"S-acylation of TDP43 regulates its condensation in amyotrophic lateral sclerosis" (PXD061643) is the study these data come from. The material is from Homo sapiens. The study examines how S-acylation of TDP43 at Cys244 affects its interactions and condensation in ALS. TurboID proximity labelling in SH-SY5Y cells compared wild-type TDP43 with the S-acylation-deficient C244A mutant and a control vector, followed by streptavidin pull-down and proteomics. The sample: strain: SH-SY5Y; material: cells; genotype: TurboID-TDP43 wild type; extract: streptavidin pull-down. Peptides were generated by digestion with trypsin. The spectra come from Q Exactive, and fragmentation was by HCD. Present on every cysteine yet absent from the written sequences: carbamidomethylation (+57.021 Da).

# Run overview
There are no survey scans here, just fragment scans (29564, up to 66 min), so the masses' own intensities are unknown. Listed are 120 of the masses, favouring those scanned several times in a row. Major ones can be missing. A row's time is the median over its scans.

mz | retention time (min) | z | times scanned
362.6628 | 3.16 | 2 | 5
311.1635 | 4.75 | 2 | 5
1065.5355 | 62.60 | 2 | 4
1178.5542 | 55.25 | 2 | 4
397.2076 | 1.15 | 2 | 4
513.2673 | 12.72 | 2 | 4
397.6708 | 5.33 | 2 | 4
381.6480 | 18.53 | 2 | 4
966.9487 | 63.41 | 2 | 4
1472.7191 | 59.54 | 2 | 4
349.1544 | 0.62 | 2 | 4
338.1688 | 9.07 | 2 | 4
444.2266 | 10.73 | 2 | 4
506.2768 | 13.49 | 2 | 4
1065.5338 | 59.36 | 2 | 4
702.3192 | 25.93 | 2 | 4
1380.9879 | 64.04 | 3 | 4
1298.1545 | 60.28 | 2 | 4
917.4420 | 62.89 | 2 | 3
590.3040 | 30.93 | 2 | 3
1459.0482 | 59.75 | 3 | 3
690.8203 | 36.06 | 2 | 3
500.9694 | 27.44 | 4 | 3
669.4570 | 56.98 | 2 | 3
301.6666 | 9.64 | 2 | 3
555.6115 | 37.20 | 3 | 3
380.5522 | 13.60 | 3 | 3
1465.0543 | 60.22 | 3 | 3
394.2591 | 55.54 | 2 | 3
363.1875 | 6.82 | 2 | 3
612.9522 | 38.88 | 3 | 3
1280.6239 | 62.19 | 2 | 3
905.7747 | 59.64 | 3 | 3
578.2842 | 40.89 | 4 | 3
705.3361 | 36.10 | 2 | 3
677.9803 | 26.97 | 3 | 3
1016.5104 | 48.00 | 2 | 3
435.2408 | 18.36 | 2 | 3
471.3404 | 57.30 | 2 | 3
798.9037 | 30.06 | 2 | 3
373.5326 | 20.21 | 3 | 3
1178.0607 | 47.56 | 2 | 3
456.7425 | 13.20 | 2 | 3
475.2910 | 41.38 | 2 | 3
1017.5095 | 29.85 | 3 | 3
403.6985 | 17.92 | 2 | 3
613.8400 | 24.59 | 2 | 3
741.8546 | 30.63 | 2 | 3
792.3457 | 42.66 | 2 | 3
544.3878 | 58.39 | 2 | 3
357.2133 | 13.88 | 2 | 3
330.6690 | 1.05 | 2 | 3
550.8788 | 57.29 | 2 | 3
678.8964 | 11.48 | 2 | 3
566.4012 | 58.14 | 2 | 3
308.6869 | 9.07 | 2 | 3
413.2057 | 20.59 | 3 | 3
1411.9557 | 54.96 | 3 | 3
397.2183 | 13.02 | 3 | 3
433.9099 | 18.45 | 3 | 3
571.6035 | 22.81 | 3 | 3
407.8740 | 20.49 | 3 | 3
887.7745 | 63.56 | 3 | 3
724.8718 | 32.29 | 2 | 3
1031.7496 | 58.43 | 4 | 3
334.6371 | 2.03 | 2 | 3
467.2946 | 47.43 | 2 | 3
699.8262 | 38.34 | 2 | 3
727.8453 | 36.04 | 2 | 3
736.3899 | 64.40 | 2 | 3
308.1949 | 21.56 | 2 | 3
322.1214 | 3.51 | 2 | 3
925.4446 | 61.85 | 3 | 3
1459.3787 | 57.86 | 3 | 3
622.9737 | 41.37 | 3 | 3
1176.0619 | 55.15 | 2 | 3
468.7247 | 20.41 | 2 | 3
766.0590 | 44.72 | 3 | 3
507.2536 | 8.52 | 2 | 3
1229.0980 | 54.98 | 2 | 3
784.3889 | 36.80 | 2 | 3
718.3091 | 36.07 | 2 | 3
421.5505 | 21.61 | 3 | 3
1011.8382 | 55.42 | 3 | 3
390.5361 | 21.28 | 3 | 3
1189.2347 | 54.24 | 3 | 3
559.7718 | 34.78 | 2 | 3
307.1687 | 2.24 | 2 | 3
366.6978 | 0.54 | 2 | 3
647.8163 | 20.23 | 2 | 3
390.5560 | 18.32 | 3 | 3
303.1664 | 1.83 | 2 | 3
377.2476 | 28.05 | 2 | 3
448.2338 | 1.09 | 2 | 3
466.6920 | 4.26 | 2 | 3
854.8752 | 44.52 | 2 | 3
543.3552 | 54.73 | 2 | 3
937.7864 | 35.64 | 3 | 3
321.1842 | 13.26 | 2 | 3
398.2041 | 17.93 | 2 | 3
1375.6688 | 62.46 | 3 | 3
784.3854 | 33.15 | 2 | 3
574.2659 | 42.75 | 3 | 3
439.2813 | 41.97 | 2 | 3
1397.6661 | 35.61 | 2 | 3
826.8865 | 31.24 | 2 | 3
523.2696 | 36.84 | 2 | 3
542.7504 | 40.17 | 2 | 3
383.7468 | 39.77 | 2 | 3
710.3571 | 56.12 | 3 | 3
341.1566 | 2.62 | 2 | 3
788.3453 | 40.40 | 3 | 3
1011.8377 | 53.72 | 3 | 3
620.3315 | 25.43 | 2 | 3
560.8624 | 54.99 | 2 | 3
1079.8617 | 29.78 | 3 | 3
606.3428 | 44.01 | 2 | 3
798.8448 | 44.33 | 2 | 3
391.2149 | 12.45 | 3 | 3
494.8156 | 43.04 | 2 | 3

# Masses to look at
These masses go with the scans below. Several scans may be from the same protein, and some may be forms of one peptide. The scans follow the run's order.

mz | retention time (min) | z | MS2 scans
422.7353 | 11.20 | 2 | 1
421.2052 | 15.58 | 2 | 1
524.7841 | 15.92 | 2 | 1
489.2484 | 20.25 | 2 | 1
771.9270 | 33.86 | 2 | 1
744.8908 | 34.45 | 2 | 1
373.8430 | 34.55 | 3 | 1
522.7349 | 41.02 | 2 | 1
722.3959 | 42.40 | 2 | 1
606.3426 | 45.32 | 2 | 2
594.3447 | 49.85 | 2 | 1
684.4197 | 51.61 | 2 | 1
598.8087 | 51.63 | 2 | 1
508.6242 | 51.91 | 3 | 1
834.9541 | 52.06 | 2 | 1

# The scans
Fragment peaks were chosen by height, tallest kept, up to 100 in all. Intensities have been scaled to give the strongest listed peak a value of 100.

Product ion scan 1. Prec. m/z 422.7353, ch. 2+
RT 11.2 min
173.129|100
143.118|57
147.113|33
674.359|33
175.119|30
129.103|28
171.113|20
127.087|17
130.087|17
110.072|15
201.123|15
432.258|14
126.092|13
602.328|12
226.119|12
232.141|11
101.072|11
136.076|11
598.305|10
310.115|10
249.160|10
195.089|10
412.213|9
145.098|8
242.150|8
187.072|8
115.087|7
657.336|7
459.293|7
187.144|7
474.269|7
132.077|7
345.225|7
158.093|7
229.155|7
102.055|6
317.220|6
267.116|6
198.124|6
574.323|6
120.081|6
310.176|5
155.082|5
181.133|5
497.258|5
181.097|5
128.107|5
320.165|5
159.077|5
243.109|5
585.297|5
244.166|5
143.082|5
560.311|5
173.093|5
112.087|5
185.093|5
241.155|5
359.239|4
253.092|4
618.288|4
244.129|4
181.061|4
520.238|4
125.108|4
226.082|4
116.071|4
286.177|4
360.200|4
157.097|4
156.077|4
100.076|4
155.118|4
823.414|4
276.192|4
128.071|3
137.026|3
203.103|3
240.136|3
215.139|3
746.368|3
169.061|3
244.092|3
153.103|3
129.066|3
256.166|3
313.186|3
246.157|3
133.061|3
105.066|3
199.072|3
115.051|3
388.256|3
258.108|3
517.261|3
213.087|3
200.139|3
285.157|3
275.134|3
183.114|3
Peptide: AVNQSIGR - almost certain
Protein: Putative ATP-dependent DNA helicase DDX12 (DDX12P, Q92771) (or a close relative)
Fragment annotation: 101.072 (Imm-Q), 112.087 (Imm-R-NH3), 143.118 (a2), 153.103 (b2-H2O), 158.093 (y1-NH3), 171.113 (b2), 175.119 (y1), 232.141 (y2), 285.157 (b3), 345.225 (y3), 432.258 (y4), 560.311 (y5), 657.336 (y6-NH3), 674.359 (y6)

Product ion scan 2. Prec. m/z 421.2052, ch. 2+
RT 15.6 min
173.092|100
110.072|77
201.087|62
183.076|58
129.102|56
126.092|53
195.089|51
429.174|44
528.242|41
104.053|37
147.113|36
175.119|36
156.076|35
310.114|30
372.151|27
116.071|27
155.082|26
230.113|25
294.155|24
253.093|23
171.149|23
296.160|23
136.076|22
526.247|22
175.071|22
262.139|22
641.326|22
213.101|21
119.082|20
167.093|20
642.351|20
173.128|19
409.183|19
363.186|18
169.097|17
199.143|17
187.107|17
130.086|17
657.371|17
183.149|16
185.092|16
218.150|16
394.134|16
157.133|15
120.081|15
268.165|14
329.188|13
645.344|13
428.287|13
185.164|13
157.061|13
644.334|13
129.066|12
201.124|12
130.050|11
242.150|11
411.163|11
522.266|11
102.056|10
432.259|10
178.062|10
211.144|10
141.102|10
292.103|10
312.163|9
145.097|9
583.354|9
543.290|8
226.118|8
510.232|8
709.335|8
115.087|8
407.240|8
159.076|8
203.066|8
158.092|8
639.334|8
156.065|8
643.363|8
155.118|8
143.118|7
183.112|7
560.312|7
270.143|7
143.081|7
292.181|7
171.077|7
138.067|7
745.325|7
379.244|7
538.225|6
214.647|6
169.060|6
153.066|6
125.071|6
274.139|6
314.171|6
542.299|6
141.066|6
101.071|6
Peptide: EAIDHEK - more likely than not
Protein: Ribosomal protein S6 kinase alpha-1 (RPS6KA1, Q15418), if the peptide is right
Fragment annotation: 102.056 (a1), 110.072 (Imm-H), 129.102 (y1-H2O), 130.086 (y1-NH3), 147.113 (y1), 173.092 (a2), 183.076 (b2-H2O), 201.087 (b2), 296.160 (b3-H2O), 312.163 (y5-H2O(2+)), 314.171 (b3), 510.232 (y4-H2O), 528.242 (y4), 641.326 (y5)

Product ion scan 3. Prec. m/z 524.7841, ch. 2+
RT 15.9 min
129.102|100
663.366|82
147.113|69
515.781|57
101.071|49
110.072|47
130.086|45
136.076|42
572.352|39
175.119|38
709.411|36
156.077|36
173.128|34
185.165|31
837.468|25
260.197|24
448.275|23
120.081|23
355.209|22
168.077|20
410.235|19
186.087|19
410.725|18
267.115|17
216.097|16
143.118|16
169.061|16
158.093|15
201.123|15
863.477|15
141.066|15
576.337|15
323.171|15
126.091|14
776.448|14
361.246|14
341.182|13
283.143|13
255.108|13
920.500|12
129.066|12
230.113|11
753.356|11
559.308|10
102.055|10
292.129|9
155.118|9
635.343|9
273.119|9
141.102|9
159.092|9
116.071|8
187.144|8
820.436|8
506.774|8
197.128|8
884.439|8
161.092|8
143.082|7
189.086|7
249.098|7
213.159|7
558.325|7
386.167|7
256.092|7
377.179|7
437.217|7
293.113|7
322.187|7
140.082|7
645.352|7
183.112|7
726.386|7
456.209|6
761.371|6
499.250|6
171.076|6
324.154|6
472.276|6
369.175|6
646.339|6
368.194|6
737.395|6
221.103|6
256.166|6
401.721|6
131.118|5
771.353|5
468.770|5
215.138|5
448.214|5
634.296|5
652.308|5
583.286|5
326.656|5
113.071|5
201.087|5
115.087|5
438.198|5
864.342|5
Peptide: QGSLSQSTLK - almost certain
Protein: Putative ATP-dependent DNA helicase DDX12 (DDX12P, Q92771) (or a close relative)
Fragment annotation: 101.071 (a1), 129.102 (y1-H2O), 130.086 (y1-NH3), 147.113 (y1), 158.093 (a2), 168.077 (b2-H2O), 169.061 (b2-NH3), 186.087 (b2), 255.108 (b3-H2O), 256.092 (b3-NH3), 260.197 (y2), 273.119 (b3), 361.246 (y3), 368.194 (b4-H2O), 369.175 (b4-NH3), 448.275 (y4), 456.209 (b5-NH3), 515.781 (parent-H2O(2+)), 558.325 (y5-H2O), 559.308 (y5-NH3), 576.337 (y5), 583.286 (b6-H2O), 645.352 (y6-H2O), 646.339 (y6-NH3), 663.366 (y6), 771.353 (b8-H2O), 776.448 (y7), 863.477 (y8), 884.439 (b9-H2O), 920.500 (y9)

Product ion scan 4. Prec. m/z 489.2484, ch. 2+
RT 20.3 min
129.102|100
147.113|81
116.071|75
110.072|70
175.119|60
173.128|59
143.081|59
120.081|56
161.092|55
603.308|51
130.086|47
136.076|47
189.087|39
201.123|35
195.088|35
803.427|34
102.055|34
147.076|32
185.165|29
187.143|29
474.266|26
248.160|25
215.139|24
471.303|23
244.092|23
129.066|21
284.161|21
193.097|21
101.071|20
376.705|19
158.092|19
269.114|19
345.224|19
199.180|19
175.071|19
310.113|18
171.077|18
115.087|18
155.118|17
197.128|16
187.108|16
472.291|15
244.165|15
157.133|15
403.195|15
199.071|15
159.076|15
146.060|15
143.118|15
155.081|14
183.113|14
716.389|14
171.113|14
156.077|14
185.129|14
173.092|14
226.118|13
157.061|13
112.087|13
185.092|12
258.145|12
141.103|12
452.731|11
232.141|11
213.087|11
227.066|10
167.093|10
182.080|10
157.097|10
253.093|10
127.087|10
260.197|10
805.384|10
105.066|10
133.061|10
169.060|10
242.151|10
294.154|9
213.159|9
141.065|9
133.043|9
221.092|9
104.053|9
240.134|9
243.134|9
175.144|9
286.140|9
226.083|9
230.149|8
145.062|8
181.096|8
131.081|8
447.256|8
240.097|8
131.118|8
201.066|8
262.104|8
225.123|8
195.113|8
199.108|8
Peptide: SSSIEEGLR - almost certain
Protein: E3 ubiquitin-protein ligase RING1 (RING1, Q06587)
Fragment annotation: 102.055 (Imm-E), 112.087 (Imm-R-NH3), 147.076 (a2), 157.061 (b2-H2O), 158.092 (y1-NH3), 175.071 (b2), 175.119 (y1), 244.092 (b3-H2O), 262.104 (b3), 345.224 (y3), 474.266 (y4), 603.308 (y5), 716.389 (y6), 803.427 (y7)

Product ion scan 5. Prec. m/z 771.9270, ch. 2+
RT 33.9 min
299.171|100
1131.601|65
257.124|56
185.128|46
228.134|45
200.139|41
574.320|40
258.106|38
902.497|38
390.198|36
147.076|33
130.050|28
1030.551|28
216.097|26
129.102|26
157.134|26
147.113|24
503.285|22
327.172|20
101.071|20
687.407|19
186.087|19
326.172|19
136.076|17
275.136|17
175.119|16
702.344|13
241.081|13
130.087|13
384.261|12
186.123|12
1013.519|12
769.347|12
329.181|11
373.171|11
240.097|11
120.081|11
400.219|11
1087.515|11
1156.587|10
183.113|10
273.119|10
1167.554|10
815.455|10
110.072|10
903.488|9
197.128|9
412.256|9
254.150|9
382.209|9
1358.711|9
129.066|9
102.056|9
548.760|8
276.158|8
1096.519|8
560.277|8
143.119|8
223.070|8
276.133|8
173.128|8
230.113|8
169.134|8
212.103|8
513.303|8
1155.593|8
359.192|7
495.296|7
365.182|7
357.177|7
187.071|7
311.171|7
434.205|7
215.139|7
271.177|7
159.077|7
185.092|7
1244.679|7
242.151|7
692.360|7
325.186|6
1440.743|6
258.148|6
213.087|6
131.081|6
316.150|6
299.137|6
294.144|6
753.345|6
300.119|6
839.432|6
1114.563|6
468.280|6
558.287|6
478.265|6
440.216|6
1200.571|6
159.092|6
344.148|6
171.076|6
Peptide: LANLTQSQIALNEK - almost certain
Protein: Eukaryotic translation initiation factor 3 subunit F (EIF3F, O00303)
Fragment annotation: 101.071 (Imm-Q), 102.056 (Imm-E), 129.102 (y1-H2O), 130.087 (y1-NH3), 147.113 (y1), 157.134 (a2), 185.128 (b2), 258.148 (y2-H2O), 271.177 (a3), 276.158 (y2), 299.171 (b3), 311.171 (int NLT-H2O), 329.181 (int NLT), 357.177 (int LNE), 373.171 (y3-NH3), 384.261 (a4), 390.198 (y3), 400.219 (int ANLT), 412.256 (b4), 495.296 (b5-H2O), 503.285 (y4), 513.303 (b5), 574.320 (y5), 687.407 (y6), 815.455 (y7), 839.432 (b8-NH3), 902.497 (y8), 1013.519 (y9-NH3), 1030.551 (y9), 1114.563 (y10-NH3), 1131.601 (y10), 1244.679 (y11), 1358.711 (y12)

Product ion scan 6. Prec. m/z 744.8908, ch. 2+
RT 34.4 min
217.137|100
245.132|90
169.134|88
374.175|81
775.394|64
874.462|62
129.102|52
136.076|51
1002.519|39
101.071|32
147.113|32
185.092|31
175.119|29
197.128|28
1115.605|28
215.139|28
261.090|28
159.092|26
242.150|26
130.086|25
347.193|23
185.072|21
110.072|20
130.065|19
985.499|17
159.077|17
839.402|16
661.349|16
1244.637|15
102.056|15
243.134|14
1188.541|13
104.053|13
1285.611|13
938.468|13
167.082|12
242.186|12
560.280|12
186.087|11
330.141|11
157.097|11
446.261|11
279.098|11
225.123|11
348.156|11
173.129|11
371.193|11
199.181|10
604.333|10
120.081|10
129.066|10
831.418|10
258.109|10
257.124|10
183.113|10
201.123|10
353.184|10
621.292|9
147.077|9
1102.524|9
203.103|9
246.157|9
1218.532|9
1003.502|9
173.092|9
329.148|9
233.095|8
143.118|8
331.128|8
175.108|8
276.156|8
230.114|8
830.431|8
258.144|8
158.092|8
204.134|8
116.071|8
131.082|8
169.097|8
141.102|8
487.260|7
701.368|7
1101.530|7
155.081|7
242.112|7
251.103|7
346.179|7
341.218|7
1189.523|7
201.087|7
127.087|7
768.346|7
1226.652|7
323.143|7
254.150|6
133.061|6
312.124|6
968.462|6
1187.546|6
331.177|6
Peptide: LMEIQVNGGTVAEK - almost certain
Protein: Large ribosomal subunit protein uL3 (RPL3, P39023)
Fragment annotation: 101.071 (Imm-Q), 102.056 (Imm-E), 104.053 (Imm-M), 129.102 (y1-H2O), 130.086 (y1-NH3), 147.113 (y1), 217.137 (a2), 245.132 (b2), 258.144 (y2-H2O), 276.156 (y2), 330.141 (int NGGT), 331.177 (y7(2+)), 341.218 (int IQV), 346.179 (a3), 347.193 (y3), 353.184 (int EIQ-H2O), 371.193 (int EIQ), 374.175 (b3), 446.261 (y4), 487.260 (b4), 604.333 (y6), 661.349 (y7), 775.394 (y8), 874.462 (y9), 985.499 (y10-NH3), 1002.519 (y10), 1115.605 (y11), 1244.637 (y12)

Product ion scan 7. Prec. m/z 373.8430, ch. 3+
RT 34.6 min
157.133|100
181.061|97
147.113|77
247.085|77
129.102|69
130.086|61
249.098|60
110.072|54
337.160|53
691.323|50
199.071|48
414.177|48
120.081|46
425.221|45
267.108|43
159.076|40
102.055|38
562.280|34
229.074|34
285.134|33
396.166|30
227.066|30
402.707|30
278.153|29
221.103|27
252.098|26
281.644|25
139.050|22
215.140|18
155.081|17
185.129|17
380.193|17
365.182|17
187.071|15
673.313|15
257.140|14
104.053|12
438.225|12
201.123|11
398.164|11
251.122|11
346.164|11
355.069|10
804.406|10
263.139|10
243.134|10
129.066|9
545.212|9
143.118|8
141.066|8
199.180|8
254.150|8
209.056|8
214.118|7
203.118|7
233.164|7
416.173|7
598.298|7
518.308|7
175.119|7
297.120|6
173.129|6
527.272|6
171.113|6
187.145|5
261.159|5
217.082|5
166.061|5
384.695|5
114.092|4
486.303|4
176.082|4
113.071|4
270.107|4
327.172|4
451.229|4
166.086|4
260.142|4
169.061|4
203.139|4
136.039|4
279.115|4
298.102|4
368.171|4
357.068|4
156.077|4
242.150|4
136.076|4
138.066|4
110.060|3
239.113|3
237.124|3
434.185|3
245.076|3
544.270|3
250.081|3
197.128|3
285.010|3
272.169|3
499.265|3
Peptide: EDAIEHFMK - almost certain
Protein: Poly [ADP-ribose] polymerase 1 (PARP1, P09874)
Fragment annotation: 102.055 (a1), 104.053 (Imm-M), 110.072 (Imm-H), 120.081 (Imm-F), 129.102 (y1-H2O), 130.086 (y1-NH3), 147.113 (y1), 217.082 (a2), 227.066 (b2-H2O), 245.076 (b2), 260.142 (y2-H2O), 278.153 (y2), 281.644 (y4(2+)), 298.102 (b3-H2O), 337.160 (y5-H2O(2+)), 346.164 (y5(2+)), 368.171 (parent-NH3(3+)), 380.193 (int IEH), 396.166 (int EHF-H2O), 402.707 (y6(2+)), 414.177 (int EHF), 416.173 (int HFM), 425.221 (y3), 438.225 (y7(2+)), 451.229 (int AIEH), 544.270 (y4-H2O), 562.280 (y4), 673.313 (y5-H2O), 691.323 (y5), 804.406 (y6)

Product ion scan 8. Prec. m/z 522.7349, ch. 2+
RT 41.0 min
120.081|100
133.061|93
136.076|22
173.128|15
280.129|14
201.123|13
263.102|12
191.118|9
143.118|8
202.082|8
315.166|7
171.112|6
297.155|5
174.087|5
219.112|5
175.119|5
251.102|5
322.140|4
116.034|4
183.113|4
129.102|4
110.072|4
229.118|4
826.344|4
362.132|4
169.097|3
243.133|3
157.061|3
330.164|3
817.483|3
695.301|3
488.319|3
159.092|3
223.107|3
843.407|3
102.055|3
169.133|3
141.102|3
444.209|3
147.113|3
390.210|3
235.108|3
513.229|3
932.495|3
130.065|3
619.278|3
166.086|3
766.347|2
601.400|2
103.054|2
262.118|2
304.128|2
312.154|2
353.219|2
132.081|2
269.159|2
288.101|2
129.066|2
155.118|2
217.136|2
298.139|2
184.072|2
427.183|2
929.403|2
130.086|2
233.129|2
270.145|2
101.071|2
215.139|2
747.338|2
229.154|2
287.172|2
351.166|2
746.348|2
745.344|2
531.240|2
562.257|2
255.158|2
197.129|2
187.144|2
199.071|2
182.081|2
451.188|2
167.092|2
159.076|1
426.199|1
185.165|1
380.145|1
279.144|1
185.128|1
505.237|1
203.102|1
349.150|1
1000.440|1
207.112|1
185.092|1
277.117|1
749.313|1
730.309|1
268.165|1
Peptide: NSLESYAFN - almost certain
Protein: Heat shock cognate 71 kDa protein (HSPA8, P11142)
Fragment annotation: 102.055 (Imm-E), 116.034 (y1-NH3), 120.081 (Imm-F), 133.061 (y1), 136.076 (Imm-Y), 173.128 (int SL-CO), 174.087 (a2), 183.113 (int SL-H2O), 184.072 (b2-H2O), 191.118 (int AF-CO), 201.123 (int SL), 202.082 (b2), 207.112 (int YA-CO), 215.139 (int LE-CO), 219.112 (int AF), 223.107 (int SY-CO), 235.108 (int YA), 243.133 (int LE), 251.102 (int SY), 262.118 (y2-H2O), 263.102 (y2-NH3), 280.129 (y2), 287.172 (a3), 297.155 (b3-H2O), 298.139 (b3-NH3), 304.128 (int SYA-H2O), 312.154 (int SLE-H2O), 315.166 (b3), 322.140 (int SYA), 330.164 (int SLE), 351.166 (y3), 362.132 (int ESY-H2O), 380.145 (int ESY), 426.199 (b4-H2O), 427.183 (b4-NH3), 444.209 (b4), 513.229 (b5-H2O), 531.240 (b5), 730.309 (y6), 747.338 (b7-H2O)

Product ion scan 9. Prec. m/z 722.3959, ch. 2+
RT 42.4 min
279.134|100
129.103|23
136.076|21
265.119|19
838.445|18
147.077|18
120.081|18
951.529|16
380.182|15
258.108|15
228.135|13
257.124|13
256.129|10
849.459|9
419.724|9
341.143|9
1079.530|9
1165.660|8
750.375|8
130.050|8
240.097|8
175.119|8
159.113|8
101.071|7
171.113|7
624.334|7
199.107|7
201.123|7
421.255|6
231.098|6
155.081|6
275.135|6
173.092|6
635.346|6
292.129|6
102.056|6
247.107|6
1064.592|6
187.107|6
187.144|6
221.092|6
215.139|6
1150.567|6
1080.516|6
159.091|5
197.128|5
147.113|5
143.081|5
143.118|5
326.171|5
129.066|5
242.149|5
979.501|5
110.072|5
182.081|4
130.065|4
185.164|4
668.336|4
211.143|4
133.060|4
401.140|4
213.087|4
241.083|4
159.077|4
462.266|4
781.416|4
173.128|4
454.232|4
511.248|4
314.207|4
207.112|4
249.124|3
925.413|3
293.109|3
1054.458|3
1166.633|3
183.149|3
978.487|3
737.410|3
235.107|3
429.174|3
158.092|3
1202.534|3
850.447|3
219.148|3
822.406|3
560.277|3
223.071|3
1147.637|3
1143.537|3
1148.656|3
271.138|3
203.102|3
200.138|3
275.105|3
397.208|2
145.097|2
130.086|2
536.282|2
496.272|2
Peptide: AGAKPDQIGIITPY - almost certain
Protein: Regulator of nonsense transcripts 1 (UPF1, Q92900)
Fragment annotation: 101.071 (a2), 129.066 (b2), 136.076 (Imm-Y), 182.081 (y1), 279.134 (y2), 341.143 (int PDQ), 380.182 (y3), 419.724 (b9(2+)), 454.232 (int PDQI), 511.248 (int PDQIG), 624.334 (int PDQIGI), 668.336 (b7), 781.416 (b8), 838.445 (b9), 951.529 (b10), 1147.637 (b12-H2O), 1165.660 (b12)

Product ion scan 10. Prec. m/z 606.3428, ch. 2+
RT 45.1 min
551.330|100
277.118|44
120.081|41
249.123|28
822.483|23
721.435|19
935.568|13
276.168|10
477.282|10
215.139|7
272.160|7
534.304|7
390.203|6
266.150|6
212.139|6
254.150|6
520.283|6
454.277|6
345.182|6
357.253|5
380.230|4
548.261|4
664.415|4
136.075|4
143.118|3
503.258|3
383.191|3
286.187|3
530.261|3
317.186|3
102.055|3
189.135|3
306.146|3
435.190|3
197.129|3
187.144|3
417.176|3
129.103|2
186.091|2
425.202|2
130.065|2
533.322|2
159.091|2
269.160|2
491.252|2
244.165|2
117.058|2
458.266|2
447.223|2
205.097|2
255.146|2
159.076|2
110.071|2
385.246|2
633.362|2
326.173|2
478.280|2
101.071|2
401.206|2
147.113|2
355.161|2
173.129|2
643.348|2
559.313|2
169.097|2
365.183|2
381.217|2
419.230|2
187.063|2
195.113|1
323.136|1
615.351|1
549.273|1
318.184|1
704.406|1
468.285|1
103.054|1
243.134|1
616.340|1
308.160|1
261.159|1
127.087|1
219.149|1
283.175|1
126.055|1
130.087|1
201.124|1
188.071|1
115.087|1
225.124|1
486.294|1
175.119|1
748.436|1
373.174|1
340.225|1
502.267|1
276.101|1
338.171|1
Peptide: no confident match

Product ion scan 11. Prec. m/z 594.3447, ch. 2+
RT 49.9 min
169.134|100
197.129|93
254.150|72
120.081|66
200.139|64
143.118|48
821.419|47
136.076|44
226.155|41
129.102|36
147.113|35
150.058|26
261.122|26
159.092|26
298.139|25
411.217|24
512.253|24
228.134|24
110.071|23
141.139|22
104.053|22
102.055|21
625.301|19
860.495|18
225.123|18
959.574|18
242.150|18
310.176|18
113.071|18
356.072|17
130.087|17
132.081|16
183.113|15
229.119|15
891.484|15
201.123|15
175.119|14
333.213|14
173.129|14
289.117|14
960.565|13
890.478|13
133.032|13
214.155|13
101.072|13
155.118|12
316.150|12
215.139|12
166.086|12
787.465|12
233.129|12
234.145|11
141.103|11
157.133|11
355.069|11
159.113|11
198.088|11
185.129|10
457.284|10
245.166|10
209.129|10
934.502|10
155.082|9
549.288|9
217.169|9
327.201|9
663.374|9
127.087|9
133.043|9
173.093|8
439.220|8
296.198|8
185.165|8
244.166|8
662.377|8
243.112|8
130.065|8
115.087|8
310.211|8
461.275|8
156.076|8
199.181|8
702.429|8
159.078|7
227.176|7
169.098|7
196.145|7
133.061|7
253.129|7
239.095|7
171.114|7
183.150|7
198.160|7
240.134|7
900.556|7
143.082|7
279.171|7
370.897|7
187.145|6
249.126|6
Peptide: no reliable match

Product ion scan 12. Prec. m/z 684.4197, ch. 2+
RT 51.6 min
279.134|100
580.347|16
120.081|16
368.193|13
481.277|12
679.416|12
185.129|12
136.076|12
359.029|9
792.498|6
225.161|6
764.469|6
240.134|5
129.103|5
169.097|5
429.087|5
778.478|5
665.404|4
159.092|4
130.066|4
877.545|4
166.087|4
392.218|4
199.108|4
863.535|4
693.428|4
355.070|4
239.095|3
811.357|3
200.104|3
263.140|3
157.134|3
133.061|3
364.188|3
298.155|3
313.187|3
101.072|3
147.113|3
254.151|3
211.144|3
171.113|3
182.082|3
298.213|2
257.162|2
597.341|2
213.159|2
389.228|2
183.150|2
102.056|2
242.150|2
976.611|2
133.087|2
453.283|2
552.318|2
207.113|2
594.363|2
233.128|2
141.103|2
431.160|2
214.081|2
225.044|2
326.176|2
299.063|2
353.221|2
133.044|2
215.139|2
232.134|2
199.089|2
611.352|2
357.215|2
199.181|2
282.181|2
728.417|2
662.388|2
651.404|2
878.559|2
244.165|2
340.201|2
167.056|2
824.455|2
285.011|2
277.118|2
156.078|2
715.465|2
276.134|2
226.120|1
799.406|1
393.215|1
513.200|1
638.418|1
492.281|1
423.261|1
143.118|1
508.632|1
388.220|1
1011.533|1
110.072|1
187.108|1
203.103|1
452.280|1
Peptide: LAIPAAQLVVLPY - almost certain
Protein: Putative ATP-dependent DNA helicase DDX12 (DDX12P, Q92771) (or a close relative)
Fragment annotation: 101.072 (Imm-Q), 136.076 (Imm-Y), 157.134 (a2), 182.082 (y1), 185.129 (b2), 240.134 (int PAA), 279.134 (y2), 282.181 (int AIP), 298.213 (b3), 313.187 (int AQL), 353.221 (int AIPA), 368.193 (int PAAQ), 392.218 (y3), 481.277 (int PAAQL), 580.347 (int PAAQLV), 665.404 (b7), 778.478 (b8), 877.545 (b9), 976.611 (b10)

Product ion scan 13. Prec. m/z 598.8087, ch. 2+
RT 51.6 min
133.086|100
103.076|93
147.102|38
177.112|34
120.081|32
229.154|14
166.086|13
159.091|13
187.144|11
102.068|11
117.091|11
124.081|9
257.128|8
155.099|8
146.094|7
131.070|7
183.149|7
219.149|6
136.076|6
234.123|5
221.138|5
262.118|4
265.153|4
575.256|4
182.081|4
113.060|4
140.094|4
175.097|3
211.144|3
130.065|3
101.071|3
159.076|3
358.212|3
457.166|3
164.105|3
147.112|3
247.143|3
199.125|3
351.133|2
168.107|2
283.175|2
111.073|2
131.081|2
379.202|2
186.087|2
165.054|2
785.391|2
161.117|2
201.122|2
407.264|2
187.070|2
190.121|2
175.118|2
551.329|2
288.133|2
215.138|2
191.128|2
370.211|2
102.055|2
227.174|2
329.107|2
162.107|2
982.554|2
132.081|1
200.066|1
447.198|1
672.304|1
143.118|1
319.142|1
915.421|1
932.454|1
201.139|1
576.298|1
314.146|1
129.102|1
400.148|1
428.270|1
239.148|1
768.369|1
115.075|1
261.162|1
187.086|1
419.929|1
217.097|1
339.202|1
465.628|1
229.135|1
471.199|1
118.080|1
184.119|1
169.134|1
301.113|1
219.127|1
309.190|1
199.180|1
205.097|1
Peptide: NFGQQPIFVF - highly likely
Protein: Chromodomain-helicase-DNA-binding protein 1-like (CHD1L, Q86WJ1)
Fragment annotation: 101.071 (Imm-Q), 120.081 (Imm-F), 166.086 (y1), 234.123 (a2), 247.143 (y2-H2O), 262.118 (b2), 265.153 (y2), 319.142 (b3), 447.198 (b4), 575.256 (b5), 672.304 (b6), 768.369 (b7-NH3), 785.391 (b7), 932.454 (b8)

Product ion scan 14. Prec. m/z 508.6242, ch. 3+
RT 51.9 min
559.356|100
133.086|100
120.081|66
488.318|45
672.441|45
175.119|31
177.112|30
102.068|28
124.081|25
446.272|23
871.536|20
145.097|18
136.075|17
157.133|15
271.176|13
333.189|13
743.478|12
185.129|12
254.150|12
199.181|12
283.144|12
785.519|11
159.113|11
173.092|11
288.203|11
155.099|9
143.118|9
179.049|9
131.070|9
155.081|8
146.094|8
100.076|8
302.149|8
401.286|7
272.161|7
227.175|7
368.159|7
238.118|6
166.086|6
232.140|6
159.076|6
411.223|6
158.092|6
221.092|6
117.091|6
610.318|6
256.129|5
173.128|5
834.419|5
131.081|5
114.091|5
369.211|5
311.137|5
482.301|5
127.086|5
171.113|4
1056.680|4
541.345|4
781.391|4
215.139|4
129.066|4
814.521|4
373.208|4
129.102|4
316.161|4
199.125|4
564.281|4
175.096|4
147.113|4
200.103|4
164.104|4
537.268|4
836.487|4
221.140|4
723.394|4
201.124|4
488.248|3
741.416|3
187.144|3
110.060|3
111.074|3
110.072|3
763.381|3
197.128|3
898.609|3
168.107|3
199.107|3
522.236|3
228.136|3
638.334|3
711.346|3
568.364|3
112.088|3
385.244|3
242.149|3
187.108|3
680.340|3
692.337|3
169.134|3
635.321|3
Peptide: VAAVGGQSYLSSILR as its M+3 isotope - more likely than not
Protein: Phosphofurin acidic cluster sorting protein 1 (PACS1, Q6VY07), if the peptide is right
Fragment annotation: 112.088 (Imm-R-NH3), 136.075 (Imm-Y), 143.118 (a2), 158.092 (y1-NH3), 171.113 (b2), 175.119 (y1), 242.149 (b3), 271.176 (y2-NH3), 288.203 (y2), 401.286 (y3), 488.318 (y4)

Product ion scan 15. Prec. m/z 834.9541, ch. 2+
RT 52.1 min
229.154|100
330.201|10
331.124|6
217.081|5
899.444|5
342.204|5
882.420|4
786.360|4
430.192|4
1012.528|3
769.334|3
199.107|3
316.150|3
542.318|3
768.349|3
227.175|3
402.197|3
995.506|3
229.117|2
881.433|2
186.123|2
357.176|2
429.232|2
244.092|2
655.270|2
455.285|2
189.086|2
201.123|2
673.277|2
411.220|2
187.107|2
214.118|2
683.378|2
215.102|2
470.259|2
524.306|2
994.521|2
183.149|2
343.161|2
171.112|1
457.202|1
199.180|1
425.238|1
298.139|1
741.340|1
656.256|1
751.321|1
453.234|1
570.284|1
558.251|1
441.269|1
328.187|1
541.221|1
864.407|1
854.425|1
Peptide: SENVQDLLLLDVTPL - almost certain
Protein: Heat shock cognate 71 kDa protein (HSPA8, P11142) (or a close relative)
Fragment annotation: 171.112 (int TP-CO), 186.123 (int NV-CO), 187.107 (int DV-CO), 189.086 (a2), 199.107 (int TP), 199.180 (int LL-CO), 201.123 (int VT), 214.118 (int NV), 215.102 (int DV), 217.081 (b2), 227.175 (int LL), 229.117 (int DL), 229.154 (y2), 244.092 (int EN), 298.139 (int DVT-H2O), 316.150 (int DVT), 328.187 (int LDV), 330.201 (y3), 331.124 (b3), 342.204 (int DLL), 343.161 (int ENV), 357.176 (int QDL), 402.197 (a4), 429.232 (int LDVT), 430.192 (b4), 441.269 (int LLDV), 455.285 (int DLLL), 457.202 (int NVQD), 470.259 (int QDLL), 541.221 (b5-NH3), 558.251 (b5), 655.270 (b6-H2O), 656.256 (b6-NH3), 673.277 (b6), 768.349 (b7-H2O), 769.334 (b7-NH3), 786.360 (b7), 881.433 (b8-H2O), 882.420 (b8-NH3), 899.444 (b8), 994.521 (b9-H2O), 995.506 (b9-NH3), 1012.528 (b9)

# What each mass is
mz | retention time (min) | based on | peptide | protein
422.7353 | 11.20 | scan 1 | AVNQSIGR | DDX12P (or a close relative)
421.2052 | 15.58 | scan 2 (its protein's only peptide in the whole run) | EAIDHEK (uncertain) | RPS6KA1, if the peptide is right (rests on one peptide)
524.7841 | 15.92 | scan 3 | QGSLSQSTLK | DDX12P (or a close relative)
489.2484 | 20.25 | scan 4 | SSSIEEGLR | RING1
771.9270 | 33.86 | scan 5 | LANLTQSQIALNEK | EIF3F
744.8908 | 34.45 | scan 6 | LMEIQVNGGTVAEK | RPL3
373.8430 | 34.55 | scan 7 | EDAIEHFMK | PARP1
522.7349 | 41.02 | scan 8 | NSLESYAFN | HSPA8
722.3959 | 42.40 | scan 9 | AGAKPDQIGIITPY | UPF1
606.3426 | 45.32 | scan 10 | unlabelled | -
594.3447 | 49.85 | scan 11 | unlabelled | -
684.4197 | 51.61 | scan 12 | LAIPAAQLVVLPY | DDX12P (or a close relative)
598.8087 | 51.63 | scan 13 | NFGQQPIFVF | CHD1L
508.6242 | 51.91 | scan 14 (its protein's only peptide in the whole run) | VAAVGGQSYLSSILR as its M+3 isotope (uncertain) | PACS1, if the peptide is right (rests on one peptide)
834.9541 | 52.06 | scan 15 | SENVQDLLLLDVTPL | HSPA8 (or a close relative)

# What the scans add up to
- Scans 1, 3 and 12: 3 peptides of Putative ATP-dependent DNA helicase DDX12 (DDX12P, Q92771). These scans cover residues 376-388, 606-615 and 859-866 of its 950 residues. Each could also come from a close relative.
- Scans 8 and 15: 2 peptides of Heat shock cognate 71 kDa protein (HSPA8, P11142). These scans cover residues 385-399 and 540-548 of its 646 residues. 1 of the peptides could also come from a close relative.